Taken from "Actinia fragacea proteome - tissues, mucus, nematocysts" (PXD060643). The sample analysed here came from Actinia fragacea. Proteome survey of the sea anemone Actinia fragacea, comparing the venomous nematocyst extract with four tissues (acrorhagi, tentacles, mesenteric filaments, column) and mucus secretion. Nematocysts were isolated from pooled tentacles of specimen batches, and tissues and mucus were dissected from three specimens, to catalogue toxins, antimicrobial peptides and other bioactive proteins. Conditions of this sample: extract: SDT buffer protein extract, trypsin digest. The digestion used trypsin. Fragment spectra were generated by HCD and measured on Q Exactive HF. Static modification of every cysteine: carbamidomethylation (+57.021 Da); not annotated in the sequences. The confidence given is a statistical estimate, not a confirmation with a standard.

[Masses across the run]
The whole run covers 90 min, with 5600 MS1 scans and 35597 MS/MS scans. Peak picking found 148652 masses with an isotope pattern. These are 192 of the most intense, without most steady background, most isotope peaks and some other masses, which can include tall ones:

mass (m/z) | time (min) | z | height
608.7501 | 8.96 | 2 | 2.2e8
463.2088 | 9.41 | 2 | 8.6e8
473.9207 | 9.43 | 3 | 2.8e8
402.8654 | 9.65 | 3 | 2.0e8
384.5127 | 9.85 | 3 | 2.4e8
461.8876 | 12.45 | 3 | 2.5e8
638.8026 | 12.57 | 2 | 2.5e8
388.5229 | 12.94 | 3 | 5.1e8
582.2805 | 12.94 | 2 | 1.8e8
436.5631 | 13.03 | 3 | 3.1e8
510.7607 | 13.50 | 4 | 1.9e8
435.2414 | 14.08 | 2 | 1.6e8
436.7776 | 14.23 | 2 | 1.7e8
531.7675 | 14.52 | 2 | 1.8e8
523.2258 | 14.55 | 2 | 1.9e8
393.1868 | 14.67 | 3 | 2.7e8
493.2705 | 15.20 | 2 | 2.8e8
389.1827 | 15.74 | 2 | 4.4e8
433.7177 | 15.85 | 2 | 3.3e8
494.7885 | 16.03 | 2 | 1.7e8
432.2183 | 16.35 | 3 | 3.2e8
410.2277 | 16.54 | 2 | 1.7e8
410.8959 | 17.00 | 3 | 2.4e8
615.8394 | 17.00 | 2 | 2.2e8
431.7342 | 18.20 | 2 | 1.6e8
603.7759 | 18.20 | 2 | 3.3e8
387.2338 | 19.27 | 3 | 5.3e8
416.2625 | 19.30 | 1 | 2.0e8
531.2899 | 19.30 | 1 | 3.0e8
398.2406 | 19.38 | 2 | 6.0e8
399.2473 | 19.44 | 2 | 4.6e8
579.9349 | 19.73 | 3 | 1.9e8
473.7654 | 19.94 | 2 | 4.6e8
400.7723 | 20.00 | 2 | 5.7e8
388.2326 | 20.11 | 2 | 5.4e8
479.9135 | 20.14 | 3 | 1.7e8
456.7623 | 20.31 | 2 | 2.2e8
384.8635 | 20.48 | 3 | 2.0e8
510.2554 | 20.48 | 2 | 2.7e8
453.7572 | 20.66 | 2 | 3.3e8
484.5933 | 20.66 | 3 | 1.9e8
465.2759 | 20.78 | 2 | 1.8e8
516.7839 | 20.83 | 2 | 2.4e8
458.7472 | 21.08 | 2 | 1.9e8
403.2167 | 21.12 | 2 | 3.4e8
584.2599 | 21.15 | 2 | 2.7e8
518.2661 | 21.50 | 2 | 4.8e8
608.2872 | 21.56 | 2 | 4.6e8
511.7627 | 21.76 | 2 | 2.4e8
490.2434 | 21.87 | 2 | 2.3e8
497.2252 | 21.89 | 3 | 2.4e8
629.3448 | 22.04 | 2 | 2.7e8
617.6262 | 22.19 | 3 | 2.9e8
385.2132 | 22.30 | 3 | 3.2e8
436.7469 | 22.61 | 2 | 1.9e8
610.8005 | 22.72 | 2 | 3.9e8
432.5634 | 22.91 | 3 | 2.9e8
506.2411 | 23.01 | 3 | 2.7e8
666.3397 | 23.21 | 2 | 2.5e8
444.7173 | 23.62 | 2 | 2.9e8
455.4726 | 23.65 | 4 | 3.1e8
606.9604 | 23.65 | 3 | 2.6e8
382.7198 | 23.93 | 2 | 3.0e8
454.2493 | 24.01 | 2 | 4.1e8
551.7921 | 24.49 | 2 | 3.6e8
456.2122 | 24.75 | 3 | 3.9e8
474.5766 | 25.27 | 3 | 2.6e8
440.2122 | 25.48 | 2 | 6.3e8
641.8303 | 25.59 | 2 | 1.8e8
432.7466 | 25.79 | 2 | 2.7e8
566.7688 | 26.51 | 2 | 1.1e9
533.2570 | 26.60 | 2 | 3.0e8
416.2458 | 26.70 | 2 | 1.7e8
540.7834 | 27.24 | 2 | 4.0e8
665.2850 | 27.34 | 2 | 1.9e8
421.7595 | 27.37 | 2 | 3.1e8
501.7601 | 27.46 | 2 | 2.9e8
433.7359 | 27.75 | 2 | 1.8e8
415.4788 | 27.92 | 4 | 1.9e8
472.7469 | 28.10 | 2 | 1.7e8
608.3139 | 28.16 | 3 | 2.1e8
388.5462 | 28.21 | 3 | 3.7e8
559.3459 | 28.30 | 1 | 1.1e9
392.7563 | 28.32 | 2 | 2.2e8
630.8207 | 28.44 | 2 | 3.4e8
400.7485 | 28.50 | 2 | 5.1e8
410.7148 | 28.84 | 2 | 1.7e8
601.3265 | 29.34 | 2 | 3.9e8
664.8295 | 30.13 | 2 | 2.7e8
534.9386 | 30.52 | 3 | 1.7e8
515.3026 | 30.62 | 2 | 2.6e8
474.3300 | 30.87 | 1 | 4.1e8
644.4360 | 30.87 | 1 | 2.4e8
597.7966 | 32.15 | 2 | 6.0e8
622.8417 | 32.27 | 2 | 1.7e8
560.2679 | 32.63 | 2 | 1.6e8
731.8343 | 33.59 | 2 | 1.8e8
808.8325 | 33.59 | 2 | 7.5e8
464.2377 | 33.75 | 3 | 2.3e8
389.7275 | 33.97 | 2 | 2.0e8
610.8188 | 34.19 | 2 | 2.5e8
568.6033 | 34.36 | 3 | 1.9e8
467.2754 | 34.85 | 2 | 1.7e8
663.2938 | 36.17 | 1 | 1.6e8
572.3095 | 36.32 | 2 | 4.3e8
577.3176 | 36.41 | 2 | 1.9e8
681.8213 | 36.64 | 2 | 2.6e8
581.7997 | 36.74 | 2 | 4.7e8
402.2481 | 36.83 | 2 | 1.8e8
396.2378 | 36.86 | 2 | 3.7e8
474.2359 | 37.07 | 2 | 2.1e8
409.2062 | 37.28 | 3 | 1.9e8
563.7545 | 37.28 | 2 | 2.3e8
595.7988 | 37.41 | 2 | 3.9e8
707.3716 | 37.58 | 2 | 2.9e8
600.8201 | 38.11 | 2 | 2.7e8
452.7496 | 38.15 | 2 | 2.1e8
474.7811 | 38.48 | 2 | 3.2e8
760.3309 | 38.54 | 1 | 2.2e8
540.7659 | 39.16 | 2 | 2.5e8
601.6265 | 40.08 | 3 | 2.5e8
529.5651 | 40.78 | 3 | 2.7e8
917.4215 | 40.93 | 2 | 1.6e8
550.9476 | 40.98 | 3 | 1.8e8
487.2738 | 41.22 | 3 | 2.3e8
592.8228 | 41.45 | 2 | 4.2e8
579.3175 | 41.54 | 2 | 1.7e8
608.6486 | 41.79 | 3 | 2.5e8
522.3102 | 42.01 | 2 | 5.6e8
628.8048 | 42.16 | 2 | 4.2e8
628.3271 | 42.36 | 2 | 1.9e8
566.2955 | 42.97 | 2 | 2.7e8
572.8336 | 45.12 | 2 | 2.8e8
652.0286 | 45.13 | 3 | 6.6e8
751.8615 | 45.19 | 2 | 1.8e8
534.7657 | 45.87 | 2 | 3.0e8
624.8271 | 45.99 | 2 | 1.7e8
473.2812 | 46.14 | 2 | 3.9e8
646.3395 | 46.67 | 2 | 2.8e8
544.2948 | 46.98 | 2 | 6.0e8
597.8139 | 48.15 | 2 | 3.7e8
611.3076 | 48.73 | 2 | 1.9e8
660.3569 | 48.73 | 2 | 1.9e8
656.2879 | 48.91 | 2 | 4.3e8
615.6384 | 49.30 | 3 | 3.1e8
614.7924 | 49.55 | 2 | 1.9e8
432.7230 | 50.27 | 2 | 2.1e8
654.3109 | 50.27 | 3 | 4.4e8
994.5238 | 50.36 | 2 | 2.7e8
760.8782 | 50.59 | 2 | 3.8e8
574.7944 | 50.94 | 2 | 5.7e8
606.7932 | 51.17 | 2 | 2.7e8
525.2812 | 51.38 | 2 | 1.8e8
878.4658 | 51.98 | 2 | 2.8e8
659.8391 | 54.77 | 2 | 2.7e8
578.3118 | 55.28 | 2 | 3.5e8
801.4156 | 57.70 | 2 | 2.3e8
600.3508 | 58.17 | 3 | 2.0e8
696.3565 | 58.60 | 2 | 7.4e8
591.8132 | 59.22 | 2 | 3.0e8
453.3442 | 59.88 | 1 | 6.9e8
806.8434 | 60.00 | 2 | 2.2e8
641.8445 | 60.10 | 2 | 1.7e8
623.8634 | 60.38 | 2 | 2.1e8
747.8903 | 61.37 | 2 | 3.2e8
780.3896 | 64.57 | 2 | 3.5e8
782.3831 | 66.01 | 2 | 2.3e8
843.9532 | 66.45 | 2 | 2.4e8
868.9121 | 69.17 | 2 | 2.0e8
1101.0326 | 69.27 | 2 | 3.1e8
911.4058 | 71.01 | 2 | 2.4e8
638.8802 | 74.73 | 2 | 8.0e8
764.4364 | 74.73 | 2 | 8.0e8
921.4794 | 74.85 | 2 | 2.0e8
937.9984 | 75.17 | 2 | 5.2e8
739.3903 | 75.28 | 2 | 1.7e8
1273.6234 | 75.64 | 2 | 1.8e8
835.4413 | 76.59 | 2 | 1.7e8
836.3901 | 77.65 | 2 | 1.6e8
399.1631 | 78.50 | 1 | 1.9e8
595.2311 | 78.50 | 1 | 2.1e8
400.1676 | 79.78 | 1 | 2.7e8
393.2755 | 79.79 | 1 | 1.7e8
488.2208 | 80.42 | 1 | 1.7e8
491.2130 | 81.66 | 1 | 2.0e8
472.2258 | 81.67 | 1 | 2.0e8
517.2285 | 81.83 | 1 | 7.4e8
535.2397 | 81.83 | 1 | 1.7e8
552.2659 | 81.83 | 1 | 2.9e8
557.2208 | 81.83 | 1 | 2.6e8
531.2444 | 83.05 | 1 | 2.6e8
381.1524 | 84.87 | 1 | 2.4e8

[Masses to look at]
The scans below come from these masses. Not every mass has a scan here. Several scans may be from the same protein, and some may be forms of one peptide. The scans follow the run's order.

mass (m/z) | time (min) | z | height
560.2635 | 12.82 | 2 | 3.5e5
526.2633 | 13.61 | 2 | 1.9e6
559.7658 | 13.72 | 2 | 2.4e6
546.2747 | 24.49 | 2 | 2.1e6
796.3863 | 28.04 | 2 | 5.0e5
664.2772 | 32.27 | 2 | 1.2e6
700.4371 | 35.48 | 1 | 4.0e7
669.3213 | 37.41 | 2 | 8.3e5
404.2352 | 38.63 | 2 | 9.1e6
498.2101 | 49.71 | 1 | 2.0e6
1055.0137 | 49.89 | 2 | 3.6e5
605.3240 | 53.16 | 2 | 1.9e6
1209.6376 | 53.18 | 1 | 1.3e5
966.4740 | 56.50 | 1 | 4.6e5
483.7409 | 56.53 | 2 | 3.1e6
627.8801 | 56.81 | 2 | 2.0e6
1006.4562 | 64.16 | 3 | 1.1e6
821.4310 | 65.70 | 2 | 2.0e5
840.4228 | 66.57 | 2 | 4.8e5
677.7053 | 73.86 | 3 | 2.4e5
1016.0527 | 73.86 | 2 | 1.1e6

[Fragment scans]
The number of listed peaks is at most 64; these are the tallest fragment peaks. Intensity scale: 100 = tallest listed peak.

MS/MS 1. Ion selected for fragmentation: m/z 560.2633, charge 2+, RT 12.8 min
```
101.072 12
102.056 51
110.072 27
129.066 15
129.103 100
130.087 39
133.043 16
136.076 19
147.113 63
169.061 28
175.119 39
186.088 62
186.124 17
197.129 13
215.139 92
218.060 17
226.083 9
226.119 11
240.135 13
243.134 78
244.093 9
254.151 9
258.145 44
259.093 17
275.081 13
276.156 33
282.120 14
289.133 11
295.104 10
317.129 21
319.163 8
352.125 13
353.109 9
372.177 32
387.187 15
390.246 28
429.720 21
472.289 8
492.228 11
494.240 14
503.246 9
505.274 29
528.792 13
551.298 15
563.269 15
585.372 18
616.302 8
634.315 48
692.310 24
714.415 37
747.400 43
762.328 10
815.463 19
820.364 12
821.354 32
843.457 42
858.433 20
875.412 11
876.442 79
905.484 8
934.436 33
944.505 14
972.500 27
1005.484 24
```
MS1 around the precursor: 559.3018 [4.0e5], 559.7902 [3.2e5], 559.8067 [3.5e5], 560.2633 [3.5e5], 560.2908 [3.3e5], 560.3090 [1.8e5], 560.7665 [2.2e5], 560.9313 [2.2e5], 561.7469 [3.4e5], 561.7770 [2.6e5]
Assigned peaks: y1 = 147.113 | y2 = 276.156 | y4 = 492.228 | y5 = 563.269 | y6 = 692.310 | y7 = 821.354 | y8 = 934.436 | b2 = 186.088 | y1-H2O = 129.103 | y1-NH3 = 130.087 | y2-H2O = 258.145 | y3-H2O = 387.187 | b2-NH3 = 169.061 | internal-LEE = 372.177 | immonium Q = 101.072 | immonium E = 102.056
Candidate peptides: {"GQLEEASEEK": "99%"}
From: Rab GTPase-binding effector protein 1-like (LOC116288885, A0A6P8HGA1, Actinia tenebrosa)

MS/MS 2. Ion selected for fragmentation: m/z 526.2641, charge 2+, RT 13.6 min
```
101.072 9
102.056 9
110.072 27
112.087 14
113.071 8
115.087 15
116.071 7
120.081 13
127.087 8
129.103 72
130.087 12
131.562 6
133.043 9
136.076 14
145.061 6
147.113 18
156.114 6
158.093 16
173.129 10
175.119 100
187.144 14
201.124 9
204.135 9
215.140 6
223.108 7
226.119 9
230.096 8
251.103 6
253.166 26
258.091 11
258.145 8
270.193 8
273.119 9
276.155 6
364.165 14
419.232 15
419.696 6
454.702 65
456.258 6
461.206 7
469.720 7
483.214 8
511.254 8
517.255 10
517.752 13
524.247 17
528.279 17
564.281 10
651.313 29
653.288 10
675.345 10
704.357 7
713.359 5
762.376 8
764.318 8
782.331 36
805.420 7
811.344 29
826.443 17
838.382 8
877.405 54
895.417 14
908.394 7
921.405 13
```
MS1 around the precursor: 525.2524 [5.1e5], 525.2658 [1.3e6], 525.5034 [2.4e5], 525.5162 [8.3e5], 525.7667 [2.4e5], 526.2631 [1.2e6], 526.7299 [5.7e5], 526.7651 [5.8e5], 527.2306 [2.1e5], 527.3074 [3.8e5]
Assigned peaks: y1 = 175.119 | y4 = 524.247 | y5 = 653.288 | y6 = 782.331 | y7++ = 469.720 | b2 = 270.193 | b4 = 528.279 | b5 = 675.345 | b6 = 762.376 | b7 = 877.405 | y1-NH3 = 158.093 | y2-NH3 = 273.119 | y6-H2O = 764.318 | y7-NH3 = 921.405 | y7-NH3++ = 461.206 | b2-NH3 = 253.166 | b4-NH3 = 511.254 | prec-H2O++ = 517.255 | prec-NH3++ = 517.752 | immonium E = 102.056 | immonium R-NH3 = 112.087 | immonium F = 120.081
Candidate peptides: {"IREEFSDR": "99%"}
From: Tubulin beta chain (LOC116296683, A0A6P8HZ83, Actinia tenebrosa)
Likely also present: SGPCSSLCGK (2+), giving b2 = 145.061 | y1 = 147.113 | y2 = 204.135 | y3 = 364.165 | y5 = 564.281 | y6 = 651.313 | y7 = 811.344 | y8 = 908.394

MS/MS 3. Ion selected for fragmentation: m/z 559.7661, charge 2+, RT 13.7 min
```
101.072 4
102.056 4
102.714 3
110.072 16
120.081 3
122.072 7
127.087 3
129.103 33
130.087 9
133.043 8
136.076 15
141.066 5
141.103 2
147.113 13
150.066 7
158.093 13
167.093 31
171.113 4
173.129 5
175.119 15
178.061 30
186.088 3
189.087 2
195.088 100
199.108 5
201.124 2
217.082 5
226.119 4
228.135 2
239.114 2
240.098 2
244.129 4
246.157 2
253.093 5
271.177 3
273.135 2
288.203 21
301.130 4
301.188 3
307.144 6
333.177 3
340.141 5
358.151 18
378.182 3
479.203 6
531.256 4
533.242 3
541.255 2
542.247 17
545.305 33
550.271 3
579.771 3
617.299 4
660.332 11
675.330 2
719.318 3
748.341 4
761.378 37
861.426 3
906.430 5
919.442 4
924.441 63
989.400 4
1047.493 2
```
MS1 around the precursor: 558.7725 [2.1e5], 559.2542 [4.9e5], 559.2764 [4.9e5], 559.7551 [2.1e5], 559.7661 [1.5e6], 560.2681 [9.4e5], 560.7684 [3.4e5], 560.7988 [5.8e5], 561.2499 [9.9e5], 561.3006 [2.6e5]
Assigned peaks: no assignments
Candidate peptides: no peptide assigned

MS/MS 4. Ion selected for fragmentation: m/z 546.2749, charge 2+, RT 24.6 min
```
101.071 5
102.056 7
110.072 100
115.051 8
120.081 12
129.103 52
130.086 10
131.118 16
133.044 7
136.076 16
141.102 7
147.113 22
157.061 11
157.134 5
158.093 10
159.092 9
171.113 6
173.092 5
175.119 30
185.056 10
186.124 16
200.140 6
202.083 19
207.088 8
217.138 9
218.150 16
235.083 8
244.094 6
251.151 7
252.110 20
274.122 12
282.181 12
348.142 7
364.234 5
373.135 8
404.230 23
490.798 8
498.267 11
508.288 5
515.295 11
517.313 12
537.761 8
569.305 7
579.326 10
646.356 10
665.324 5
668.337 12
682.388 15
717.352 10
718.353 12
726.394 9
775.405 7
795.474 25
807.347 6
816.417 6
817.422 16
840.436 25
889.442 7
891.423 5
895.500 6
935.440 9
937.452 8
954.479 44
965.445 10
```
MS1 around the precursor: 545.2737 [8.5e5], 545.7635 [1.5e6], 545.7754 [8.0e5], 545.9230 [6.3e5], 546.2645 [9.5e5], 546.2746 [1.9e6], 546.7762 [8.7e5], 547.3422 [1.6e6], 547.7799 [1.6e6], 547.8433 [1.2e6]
Assigned peaks: y1 = 175.119 | y4 = 508.288 | y5 = 579.326 | y6 = 726.394 | y7 = 840.436 | y8 = 954.479 | b2 = 252.110 | y1-NH3 = 158.093 | y3-NH3 = 404.230 | y8-NH3 = 937.452 | b2-NH3 = 235.083 | b3-H2O = 348.142 | prec-NH3++ = 537.761 | immonium H = 110.072 | immonium F = 120.081
Candidate peptides: {"HNNFASFVR": "99%"}
From: Heat shock factor protein-like isoform X1 (LOC116305382, A0A6P8IV04, Actinia tenebrosa)

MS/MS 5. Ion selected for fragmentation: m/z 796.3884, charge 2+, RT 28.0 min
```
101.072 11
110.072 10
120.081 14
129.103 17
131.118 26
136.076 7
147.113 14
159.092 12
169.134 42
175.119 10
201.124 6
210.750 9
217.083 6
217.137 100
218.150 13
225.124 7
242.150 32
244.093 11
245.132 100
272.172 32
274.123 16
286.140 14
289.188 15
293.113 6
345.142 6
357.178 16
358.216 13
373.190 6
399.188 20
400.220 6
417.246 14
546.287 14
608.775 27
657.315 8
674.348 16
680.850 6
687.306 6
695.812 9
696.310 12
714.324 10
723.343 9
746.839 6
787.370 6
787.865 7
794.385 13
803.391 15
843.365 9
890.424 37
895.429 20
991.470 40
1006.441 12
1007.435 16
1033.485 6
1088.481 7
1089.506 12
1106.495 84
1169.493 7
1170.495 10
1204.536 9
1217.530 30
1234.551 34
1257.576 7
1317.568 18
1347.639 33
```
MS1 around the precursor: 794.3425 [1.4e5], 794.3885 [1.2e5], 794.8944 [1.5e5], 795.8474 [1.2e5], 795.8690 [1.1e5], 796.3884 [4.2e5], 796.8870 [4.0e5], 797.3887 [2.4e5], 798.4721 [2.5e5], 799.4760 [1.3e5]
Assigned peaks: no assignments
Candidate peptides: none found

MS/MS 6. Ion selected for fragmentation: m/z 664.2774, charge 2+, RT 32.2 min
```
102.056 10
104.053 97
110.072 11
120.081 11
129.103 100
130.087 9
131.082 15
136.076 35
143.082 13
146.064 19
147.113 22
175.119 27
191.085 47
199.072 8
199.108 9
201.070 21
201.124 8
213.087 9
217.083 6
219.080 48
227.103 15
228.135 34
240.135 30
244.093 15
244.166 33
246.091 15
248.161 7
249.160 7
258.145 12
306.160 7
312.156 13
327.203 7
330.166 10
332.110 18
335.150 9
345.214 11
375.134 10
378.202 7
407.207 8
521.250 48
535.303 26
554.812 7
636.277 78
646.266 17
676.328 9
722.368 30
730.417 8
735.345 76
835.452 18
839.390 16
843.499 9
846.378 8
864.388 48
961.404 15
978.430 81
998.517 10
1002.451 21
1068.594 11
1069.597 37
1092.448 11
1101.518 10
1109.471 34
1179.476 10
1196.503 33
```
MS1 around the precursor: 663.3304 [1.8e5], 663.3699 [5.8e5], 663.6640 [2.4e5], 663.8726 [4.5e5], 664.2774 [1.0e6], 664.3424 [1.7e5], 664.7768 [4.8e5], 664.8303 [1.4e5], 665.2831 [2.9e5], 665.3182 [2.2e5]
Assigned peaks: y1 = 175.119 | y2 = 306.160 | y3 = 407.207 | y4 = 521.250 | y5 = 636.277 | y6 = 735.345 | y7 = 864.388 | y8 = 978.430 | y9 = 1109.471 | y10 = 1196.503 | b2 = 219.080 | y7-H2O = 846.378 | y8-NH3 = 961.404 | y9-NH3 = 1092.448 | y10-NH3 = 1179.476 | b2-H2O = 201.070 | b3-H2O = 332.110 | a2 = 191.085 | internal-NE = 244.093 | internal-MN = 246.091 | internal-MNE = 375.134 | immonium E = 102.056 | immonium M = 104.053
Candidate peptides: {"MSMNEVDNTMR": "99%"}
From: Tubulin beta chain (LOC116296683, A0A6P8HZ83, Actinia tenebrosa)

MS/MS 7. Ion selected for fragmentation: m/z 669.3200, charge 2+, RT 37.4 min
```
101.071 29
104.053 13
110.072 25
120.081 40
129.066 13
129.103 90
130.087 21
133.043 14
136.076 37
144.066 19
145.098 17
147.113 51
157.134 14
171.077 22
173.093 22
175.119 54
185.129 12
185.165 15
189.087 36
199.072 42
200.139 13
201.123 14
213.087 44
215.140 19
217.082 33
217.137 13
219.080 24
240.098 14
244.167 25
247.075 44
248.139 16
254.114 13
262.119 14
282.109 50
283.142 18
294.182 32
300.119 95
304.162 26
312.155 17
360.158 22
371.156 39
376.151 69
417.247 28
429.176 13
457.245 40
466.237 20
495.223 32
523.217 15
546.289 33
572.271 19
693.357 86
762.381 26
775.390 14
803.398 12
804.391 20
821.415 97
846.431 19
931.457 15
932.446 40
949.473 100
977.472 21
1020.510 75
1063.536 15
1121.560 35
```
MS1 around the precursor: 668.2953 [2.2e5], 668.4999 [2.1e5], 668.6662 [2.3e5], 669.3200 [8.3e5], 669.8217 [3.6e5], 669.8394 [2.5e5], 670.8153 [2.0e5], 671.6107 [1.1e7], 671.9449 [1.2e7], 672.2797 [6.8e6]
Assigned peaks: y1 = 175.119 | y2 = 304.162 | y3 = 417.247 | y4 = 546.289 | y5 = 693.357 | y6 = 821.415 | y7 = 949.473 | y8 = 1020.510 | y9 = 1121.560 | b2 = 217.082 | y6-H2O = 803.398 | y6-NH3 = 804.391 | y7-H2O = 931.457 | y7-NH3 = 932.446 | y7-H2O++ = 466.237 | b2-H2O = 199.072 | b3-H2O = 300.119 | b4-H2O = 371.156 | a2 = 189.087 | internal-TA-CO = 145.098 | internal-TA = 173.093 | immonium Q = 101.071 | immonium F = 120.081
Candidate peptides: {"DTTAQQFELER": "99%"}
From: Rab GTPase-binding effector protein 1-like (LOC116288885, A0A6P8HGA1, Actinia tenebrosa)

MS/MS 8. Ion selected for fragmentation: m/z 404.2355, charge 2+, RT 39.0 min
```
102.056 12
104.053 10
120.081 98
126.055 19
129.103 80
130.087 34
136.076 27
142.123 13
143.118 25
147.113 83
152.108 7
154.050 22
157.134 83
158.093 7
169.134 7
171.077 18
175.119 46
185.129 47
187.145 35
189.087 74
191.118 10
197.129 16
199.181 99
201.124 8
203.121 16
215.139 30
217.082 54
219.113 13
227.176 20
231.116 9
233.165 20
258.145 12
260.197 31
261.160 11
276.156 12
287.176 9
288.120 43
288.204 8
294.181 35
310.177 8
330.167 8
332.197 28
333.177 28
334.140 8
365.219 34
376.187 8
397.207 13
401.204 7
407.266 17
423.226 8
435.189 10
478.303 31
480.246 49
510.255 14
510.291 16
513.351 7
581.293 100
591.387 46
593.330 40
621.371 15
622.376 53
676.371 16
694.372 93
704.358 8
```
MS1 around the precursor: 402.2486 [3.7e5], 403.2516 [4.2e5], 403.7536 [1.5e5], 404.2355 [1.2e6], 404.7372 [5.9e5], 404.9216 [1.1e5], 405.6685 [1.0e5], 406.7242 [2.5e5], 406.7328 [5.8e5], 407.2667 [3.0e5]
Assigned peaks: y1 = 147.113 | y2 = 260.197 | y3 = 407.266 | y4 = 478.303 | y5 = 591.387 | b2 = 217.082 | b3 = 330.167 | b4 = 401.204 | y1-H2O = 129.103 | y1-NH3 = 130.087 | a2 = 189.087 | internal-IAF = 332.197 | immonium E = 102.056 | immonium F = 120.081
Candidate peptides: {"SEIAFLK": "85%"}
From: Rab GTPase-binding effector protein 1-like (LOC116288885, A0A6P8HGA1, Actinia tenebrosa)

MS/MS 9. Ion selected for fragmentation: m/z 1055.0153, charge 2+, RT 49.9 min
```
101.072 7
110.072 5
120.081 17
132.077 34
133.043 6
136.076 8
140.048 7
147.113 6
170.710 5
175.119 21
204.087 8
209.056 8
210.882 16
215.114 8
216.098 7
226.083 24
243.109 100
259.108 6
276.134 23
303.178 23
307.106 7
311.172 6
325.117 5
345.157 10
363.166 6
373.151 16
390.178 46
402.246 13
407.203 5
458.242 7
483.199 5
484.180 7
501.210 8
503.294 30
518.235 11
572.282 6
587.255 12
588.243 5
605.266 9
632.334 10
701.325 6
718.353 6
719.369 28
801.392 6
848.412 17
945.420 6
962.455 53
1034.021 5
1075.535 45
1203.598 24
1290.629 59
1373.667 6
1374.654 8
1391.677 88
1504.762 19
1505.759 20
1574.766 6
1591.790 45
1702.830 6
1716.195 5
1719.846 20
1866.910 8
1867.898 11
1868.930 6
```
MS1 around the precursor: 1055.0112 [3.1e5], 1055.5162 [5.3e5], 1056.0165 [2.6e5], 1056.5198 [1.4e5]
Assigned peaks: y1 = 175.119 | y2 = 303.178 | y3 = 402.246 | y4 = 503.294 | y5 = 632.334 | y6 = 719.369 | y7 = 848.412 | y8 = 962.455 | y9 = 1075.535 | y10 = 1203.598 | y11 = 1290.629 | y12 = 1391.677 | y13 = 1504.762 | y14 = 1591.790 | y15 = 1719.846 | y16 = 1866.910 | b2 = 243.109 | b3 = 390.178 | b4 = 518.235 | b5 = 605.266 | b6 = 718.353 | y8-NH3 = 945.420 | y12-H2O = 1373.667 | y12-NH3 = 1374.654 | y14-NH3 = 1574.766 | y15-NH3 = 1702.830 | b2-NH3 = 226.083 | b3-NH3 = 373.151 | b4-NH3 = 501.210 | b5-H2O = 587.255 | b5-NH3 = 588.243 | b6-NH3 = 701.325 | b7-H2O = 801.392 | a2 = 215.114 | internal-QS = 216.098 | internal-QF = 276.134 | internal-FQS-H2O = 345.157 | internal-FQS = 363.166 | immonium Q = 101.072 | immonium F = 120.081 | y13 iso1 = 1505.759 | y16 iso1 = 1867.898
Candidate peptides: {"NQFQSLTSQLNESETVQR": "99%"}
From: Rab GTPase-binding effector protein 1-like (LOC116288885, A0A6P8HGA1, Actinia tenebrosa)

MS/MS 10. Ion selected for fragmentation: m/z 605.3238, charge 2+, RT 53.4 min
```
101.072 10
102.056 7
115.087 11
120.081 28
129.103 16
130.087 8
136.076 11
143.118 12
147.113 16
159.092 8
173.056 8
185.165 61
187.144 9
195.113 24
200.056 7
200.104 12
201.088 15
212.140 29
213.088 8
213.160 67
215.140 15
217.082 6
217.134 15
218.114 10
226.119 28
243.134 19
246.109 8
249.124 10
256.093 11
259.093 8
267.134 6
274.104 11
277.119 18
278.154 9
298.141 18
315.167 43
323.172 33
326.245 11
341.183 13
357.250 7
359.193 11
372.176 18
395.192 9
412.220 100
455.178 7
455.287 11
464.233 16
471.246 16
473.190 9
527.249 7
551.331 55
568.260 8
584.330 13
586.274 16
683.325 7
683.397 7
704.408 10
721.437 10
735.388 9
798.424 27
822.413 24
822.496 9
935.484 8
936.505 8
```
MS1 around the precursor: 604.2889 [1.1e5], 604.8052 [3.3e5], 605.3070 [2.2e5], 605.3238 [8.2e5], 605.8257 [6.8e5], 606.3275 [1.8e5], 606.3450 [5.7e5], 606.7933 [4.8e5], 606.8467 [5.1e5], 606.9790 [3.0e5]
Assigned peaks: y2 = 218.114 | y3 = 315.167 | y4 = 412.220 | y5 = 527.249 | b2 = 213.160 | b3 = 326.245 | b4 = 455.287 | b5 = 584.330 | b6 = 683.397 | b7 = 798.424 | y2-H2O = 200.104 | y2-NH3 = 201.088 | y3-NH3 = 298.141 | y4-NH3 = 395.192 | a2 = 185.165 | internal-PPQ = 323.172 | internal-IEE = 372.176 | internal-VIEE = 471.246 | internal-EEVD = 473.190 | immonium Q = 101.072 | immonium E = 102.056
Candidate peptides: {"IVIEEVDPPQA": "99%"}
From: Collagen triple helix repeat-containing protein 1-like isoform X1 (LOC116299075, A0A6P8I4T5, Actinia tenebrosa)

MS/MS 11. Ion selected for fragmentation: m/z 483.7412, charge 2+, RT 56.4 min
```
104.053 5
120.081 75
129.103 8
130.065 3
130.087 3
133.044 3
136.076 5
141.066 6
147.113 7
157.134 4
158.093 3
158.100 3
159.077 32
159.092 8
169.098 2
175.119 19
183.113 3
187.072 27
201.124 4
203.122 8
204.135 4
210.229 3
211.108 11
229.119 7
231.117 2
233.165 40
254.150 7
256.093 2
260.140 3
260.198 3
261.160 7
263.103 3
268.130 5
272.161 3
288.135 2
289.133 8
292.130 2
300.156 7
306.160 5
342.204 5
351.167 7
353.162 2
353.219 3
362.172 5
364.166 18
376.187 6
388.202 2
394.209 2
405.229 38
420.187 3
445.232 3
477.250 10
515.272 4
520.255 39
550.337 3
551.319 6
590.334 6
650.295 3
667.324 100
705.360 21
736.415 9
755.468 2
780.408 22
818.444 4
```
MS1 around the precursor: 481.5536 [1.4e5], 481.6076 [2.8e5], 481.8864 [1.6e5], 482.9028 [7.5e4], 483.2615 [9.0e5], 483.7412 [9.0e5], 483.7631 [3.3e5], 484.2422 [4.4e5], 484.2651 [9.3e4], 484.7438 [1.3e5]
Assigned peaks: y1 = 175.119 | y2 = 306.160 | y3 = 405.229 | y4 = 520.255 | y5 = 667.324 | y6 = 780.408 | b2 = 187.072 | b3 = 300.156 | y1-NH3 = 158.093 | y2-NH3 = 289.133 | y3-NH3 = 388.202 | y5-NH3 = 650.295 | a2 = 159.077 | a3 = 272.161 | internal-VM-CO = 203.122 | internal-VM = 231.117 | internal-IF-CO = 233.165 | internal-IF = 261.160 | internal-FD = 263.103 | internal-FDV = 362.172 | internal-IFD = 376.187 | immonium M = 104.053 | immonium F = 120.081
Candidate peptides: {"DAIFDVMR": "99%"}
From: Tubulin beta chain (LOC116296683, A0A6P8HZ83, Actinia tenebrosa)

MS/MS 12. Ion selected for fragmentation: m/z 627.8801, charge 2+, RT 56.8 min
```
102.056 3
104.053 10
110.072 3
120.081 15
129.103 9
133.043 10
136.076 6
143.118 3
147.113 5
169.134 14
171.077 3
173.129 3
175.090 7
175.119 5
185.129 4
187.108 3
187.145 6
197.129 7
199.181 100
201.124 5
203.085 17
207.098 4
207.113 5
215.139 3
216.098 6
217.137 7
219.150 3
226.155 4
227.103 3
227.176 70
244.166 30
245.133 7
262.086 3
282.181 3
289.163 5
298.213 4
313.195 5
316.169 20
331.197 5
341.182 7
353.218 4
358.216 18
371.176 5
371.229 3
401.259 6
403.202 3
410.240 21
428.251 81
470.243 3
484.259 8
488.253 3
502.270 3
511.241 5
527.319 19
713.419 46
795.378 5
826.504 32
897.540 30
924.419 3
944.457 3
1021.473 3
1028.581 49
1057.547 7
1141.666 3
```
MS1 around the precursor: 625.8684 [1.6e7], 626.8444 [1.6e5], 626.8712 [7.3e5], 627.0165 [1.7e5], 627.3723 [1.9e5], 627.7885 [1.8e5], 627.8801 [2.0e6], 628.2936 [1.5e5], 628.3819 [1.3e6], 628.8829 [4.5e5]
Assigned peaks: y1 = 147.113 | y2 = 244.166 | y3 = 331.197 | y4 = 428.251 | y5 = 527.319 | y7 = 713.419 | y8 = 826.504 | y9 = 897.540 | y10 = 1028.581 | y11 = 1141.666 | b2 = 227.176 | b3 = 358.216 | y1-H2O = 129.103 | y2-H2O = 226.155 | y4-H2O = 410.240 | a2 = 199.181 | internal-VP-CO = 169.134 | internal-IS-CO = 173.129 | internal-MA-CO = 175.090 | internal-AI = 185.129 | internal-SV = 187.108 | internal-VP = 197.129 | internal-IS = 201.124 | internal-MA = 203.085 | internal-IM-CO = 217.137 | internal-IM = 245.133 | internal-IMA = 316.169 | internal-AISV = 371.229 | internal-MAIS = 403.202 | immonium M = 104.053
Candidate peptides: {"IIMAISVVPSPK": "99%"}
From: Tubulin beta chain (LOC116296683, A0A6P8HZ83, Actinia tenebrosa)

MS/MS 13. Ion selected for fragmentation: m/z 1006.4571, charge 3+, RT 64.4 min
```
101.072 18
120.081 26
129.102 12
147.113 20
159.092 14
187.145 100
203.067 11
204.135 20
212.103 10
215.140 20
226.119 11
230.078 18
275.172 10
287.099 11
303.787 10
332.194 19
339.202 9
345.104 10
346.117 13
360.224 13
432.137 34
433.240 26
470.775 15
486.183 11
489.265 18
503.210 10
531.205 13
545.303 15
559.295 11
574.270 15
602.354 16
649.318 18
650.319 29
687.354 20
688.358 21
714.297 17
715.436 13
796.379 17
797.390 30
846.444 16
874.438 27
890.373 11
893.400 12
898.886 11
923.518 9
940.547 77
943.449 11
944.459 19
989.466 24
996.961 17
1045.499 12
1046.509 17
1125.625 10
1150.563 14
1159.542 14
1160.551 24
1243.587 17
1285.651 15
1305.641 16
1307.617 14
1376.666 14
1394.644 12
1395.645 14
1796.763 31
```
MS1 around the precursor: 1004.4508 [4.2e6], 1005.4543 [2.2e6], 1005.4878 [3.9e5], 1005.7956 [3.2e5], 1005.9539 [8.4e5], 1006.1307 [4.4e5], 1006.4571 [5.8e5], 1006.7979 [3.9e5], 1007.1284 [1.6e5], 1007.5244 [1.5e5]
Assigned peaks: y1 = 147.113 | y3 = 360.224 | y4 = 489.265 | y5 = 602.354 | y6 = 715.436 | y8 = 940.547 | y8++ = 470.775 | y10 = 1125.625 | y11 = 1285.651 | y20++ = 1243.587 | b2 = 203.067 | b4 = 432.137 | b5 = 531.205 | y1-H2O = 129.102 | y8-NH3 = 923.518 | a5 = 503.210 | internal-PQL = 339.202 | internal-DND = 345.104 | internal-QCG = 346.117 | immonium Q = 101.072 | immonium F = 120.081 | immonium W = 159.092
Candidate peptides: {"SDNDVWEFHNPN[Deamidated]FQCGQPQLLENVK picked at isotope +1": "40%", "SDNDVWEFHN[Deamidated]PNFQCGQPQLLENVK picked at isotope +1": "40%", "SDNDVWEFHNPNFQ[Deamidated]CGQPQLLENVK picked at isotope +1": "10%"}
From: Heat shock factor protein-like isoform X1 (LOC116305382, A0A6P8IV04, Actinia tenebrosa)

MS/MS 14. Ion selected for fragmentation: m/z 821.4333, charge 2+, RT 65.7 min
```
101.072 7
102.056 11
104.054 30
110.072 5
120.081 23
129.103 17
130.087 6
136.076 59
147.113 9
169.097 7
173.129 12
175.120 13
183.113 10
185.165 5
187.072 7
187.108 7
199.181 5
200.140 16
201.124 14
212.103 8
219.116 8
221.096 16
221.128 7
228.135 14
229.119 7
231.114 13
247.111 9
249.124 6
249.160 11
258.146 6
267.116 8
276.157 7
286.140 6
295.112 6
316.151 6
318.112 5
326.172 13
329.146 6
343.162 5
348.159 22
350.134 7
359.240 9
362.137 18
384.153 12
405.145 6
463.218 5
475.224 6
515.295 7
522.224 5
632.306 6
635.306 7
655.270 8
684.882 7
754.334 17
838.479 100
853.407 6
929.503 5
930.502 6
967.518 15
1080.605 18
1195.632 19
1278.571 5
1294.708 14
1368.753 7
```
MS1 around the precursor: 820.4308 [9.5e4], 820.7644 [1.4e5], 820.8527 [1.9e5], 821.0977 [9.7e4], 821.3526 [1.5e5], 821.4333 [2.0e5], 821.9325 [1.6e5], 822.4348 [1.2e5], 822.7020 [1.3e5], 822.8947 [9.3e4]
Assigned peaks: y1 = 175.120 | y3 = 359.240 | y8 = 838.479 | y9 = 967.518 | y10 = 1080.605 | y11 = 1195.632 | y12 = 1294.708 | b2 = 201.124 | b3 = 348.159 | b2-H2O = 183.113 | a2 = 173.129 | internal-PLD = 326.172 | internal-M[Oxidation]VD = 362.137 | internal-IM[Oxidation]VD = 475.224 | immonium E = 102.056 | immonium M = 104.054
Candidate peptides: {"SIM[Oxidation]VDLEPGPLDAIR": "99%"}
From: Tubulin beta chain (LOC116296683, A0A6P8HZ83, Actinia tenebrosa)

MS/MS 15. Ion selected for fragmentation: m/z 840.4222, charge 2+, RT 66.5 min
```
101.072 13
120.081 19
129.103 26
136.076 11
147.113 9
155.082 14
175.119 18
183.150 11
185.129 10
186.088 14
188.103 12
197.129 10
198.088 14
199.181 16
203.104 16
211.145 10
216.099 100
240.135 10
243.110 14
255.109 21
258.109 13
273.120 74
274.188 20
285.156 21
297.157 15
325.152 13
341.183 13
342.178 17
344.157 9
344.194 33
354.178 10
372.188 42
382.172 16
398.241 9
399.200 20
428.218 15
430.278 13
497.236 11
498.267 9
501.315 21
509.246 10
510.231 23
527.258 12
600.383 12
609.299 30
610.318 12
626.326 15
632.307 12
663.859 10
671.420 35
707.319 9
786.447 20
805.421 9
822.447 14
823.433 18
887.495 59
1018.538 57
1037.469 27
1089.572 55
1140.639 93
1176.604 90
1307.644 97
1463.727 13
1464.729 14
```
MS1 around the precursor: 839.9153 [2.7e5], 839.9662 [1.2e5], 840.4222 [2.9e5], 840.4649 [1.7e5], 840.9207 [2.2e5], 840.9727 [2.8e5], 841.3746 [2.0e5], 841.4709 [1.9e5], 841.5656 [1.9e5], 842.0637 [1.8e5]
Assigned peaks: y1 = 175.119 | y2 = 274.188 | y4 = 430.278 | y5 = 501.315 | y6 = 600.383 | y7 = 671.420 | y8 = 786.447 | y9 = 887.495 | y10 = 1018.538 | y11 = 1089.572 | y12 = 1176.604 | y13 = 1307.644 | y15 = 1463.727 | b2 = 216.099 | b3 = 273.120 | b4 = 372.188 | b2-H2O = 198.088 | b3-H2O = 255.109 | b4-H2O = 354.178 | a2 = 188.103 | a4 = 344.194 | y15 iso1 = 1464.729
Candidate peptides: {"NTGVMSAMTDAVAGVVR picked at isotope +1": "99%"}
From: Rab GTPase-binding effector protein 1-like (LOC116288885, A0A6P8HGA1, Actinia tenebrosa)

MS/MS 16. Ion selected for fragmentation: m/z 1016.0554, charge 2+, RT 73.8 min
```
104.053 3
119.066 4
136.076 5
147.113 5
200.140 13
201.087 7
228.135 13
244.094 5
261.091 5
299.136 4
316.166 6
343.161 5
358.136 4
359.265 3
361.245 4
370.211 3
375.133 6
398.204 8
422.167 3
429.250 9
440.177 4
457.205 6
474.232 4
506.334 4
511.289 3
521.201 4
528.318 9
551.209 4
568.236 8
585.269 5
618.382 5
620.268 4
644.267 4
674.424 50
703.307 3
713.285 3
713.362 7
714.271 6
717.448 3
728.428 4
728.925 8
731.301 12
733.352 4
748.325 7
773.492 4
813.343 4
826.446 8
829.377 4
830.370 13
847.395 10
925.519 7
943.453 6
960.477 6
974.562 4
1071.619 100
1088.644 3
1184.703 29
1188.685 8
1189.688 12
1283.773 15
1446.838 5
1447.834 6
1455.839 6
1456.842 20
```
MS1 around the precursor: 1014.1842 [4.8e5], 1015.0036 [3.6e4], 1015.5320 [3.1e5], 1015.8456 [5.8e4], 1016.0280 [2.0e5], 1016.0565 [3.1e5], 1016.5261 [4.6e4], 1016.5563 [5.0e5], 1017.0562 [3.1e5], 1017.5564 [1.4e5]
Assigned peaks: y1 = 147.113 | y3 = 359.265 | y4 = 506.334 | y6 = 674.424 | y7 = 773.492 | y9 = 974.562 | y10 = 1071.619 | y11 = 1184.703 | y12 = 1283.773 | y13 = 1446.838 | b2 = 228.135 | b5 = 457.205 | b6 = 585.269 | b7 = 748.325 | b8 = 847.395 | b9 = 960.477 | b5-NH3 = 440.177 | b6-NH3 = 568.236 | b7-NH3 = 731.301 | b8-H2O = 829.377 | b8-NH3 = 830.370 | b9-NH3 = 943.453 | a2 = 200.140 | internal-DQ = 244.094 | internal-PSN = 299.136 | internal-PAF = 316.166 | internal-LGGD = 343.161 | internal-GGDQ = 358.136 | internal-PSNV = 398.204 | internal-PAFL = 429.250 | internal-PAFLV = 528.318 | immonium Y = 136.076 | y13 iso1 = 1447.834
Candidate peptides: {"NLGGDQYVIPSNVPAFLVK": "99%"}
From: Heat shock factor protein-like isoform X1 (LOC116305382, A0A6P8IV04, Actinia tenebrosa)
Likely also present: AEMENPGITQEIVSGILTK (2+), giving b2 = 201.087 | y3 = 361.245 | y6 = 618.382 | y7 = 717.448 | y11 = 1188.685 | y14 = 1455.839

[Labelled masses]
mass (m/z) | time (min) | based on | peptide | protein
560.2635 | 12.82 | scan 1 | GQLEEASEEK | Rab GTPase-binding effector protein 1-like (A0A6P8HGA1)
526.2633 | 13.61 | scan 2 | IREEFSDR | Tubulin beta chain (A0A6P8HZ83)
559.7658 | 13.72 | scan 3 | not assigned | -
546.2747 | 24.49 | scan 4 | HNNFASFVR | Heat shock factor protein-like isoform X1 (A0A6P8IV04)
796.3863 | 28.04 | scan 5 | not assigned | -
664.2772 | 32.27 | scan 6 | MSMNEVDNTMR | Tubulin beta chain (A0A6P8HZ83)
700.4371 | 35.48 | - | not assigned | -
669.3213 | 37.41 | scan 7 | DTTAQQFELER | Rab GTPase-binding effector protein 1-like (A0A6P8HGA1)
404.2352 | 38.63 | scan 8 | SEIAFLK | Rab GTPase-binding effector protein 1-like (A0A6P8HGA1)
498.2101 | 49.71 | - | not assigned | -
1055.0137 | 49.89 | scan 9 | NQFQSLTSQLNESETVQR | Rab GTPase-binding effector protein 1-like (A0A6P8HGA1)
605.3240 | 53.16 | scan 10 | IVIEEVDPPQA | Collagen triple helix repeat-containing protein 1-like isoform X1 (A0A6P8I4T5)
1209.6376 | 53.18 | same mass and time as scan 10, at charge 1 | IVIEEVDPPQA | Collagen triple helix repeat-containing protein 1-like isoform X1 (A0A6P8I4T5)
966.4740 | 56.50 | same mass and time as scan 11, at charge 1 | DAIFDVMR | Tubulin beta chain (A0A6P8HZ83)
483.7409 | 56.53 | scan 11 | DAIFDVMR | Tubulin beta chain (A0A6P8HZ83)
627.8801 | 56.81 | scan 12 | IIMAISVVPSPK | Tubulin beta chain (A0A6P8HZ83)
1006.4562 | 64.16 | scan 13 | SDNDVWEFHNPN[Deamidated]FQCGQPQLLENVK picked at isotope +1 (uncertain) | Heat shock factor protein-like isoform X1 (A0A6P8IV04)
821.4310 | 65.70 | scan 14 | SIM[Oxidation]VDLEPGPLDAIR | Tubulin beta chain (A0A6P8HZ83)
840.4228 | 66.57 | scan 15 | NTGVMSAMTDAVAGVVR picked at isotope +1 | Rab GTPase-binding effector protein 1-like (A0A6P8HGA1)
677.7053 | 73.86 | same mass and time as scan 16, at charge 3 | NLGGDQYVIPSNVPAFLVK | Heat shock factor protein-like isoform X1 (A0A6P8IV04)
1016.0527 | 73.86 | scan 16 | NLGGDQYVIPSNVPAFLVK | Heat shock factor protein-like isoform X1 (A0A6P8IV04)

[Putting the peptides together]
- Scans 1, 7, 8, 9 and 15: 5 peptides of Rab GTPase-binding effector protein 1-like (LOC116288885, A0A6P8HGA1, Actinia tenebrosa). These scans cover residues 121-131, 158-174, 677-683, 755-764 and 776-793 of its 894 residues.
- Scans 2, 6, 11, 12 and 14: 5 peptides of Tubulin beta chain (LOC116296683, A0A6P8HZ83, Actinia tenebrosa). These scans cover residues 64-78, 115-122, 156-175 and 322-332 of its 454 residues.
- Scans 4, 13 and 16: 3 peptides of Heat shock factor protein-like isoform X1 (LOC116305382, A0A6P8IV04, Actinia tenebrosa). These scans cover residues 5-23, 65-73 and 93-117 of its 548 residues.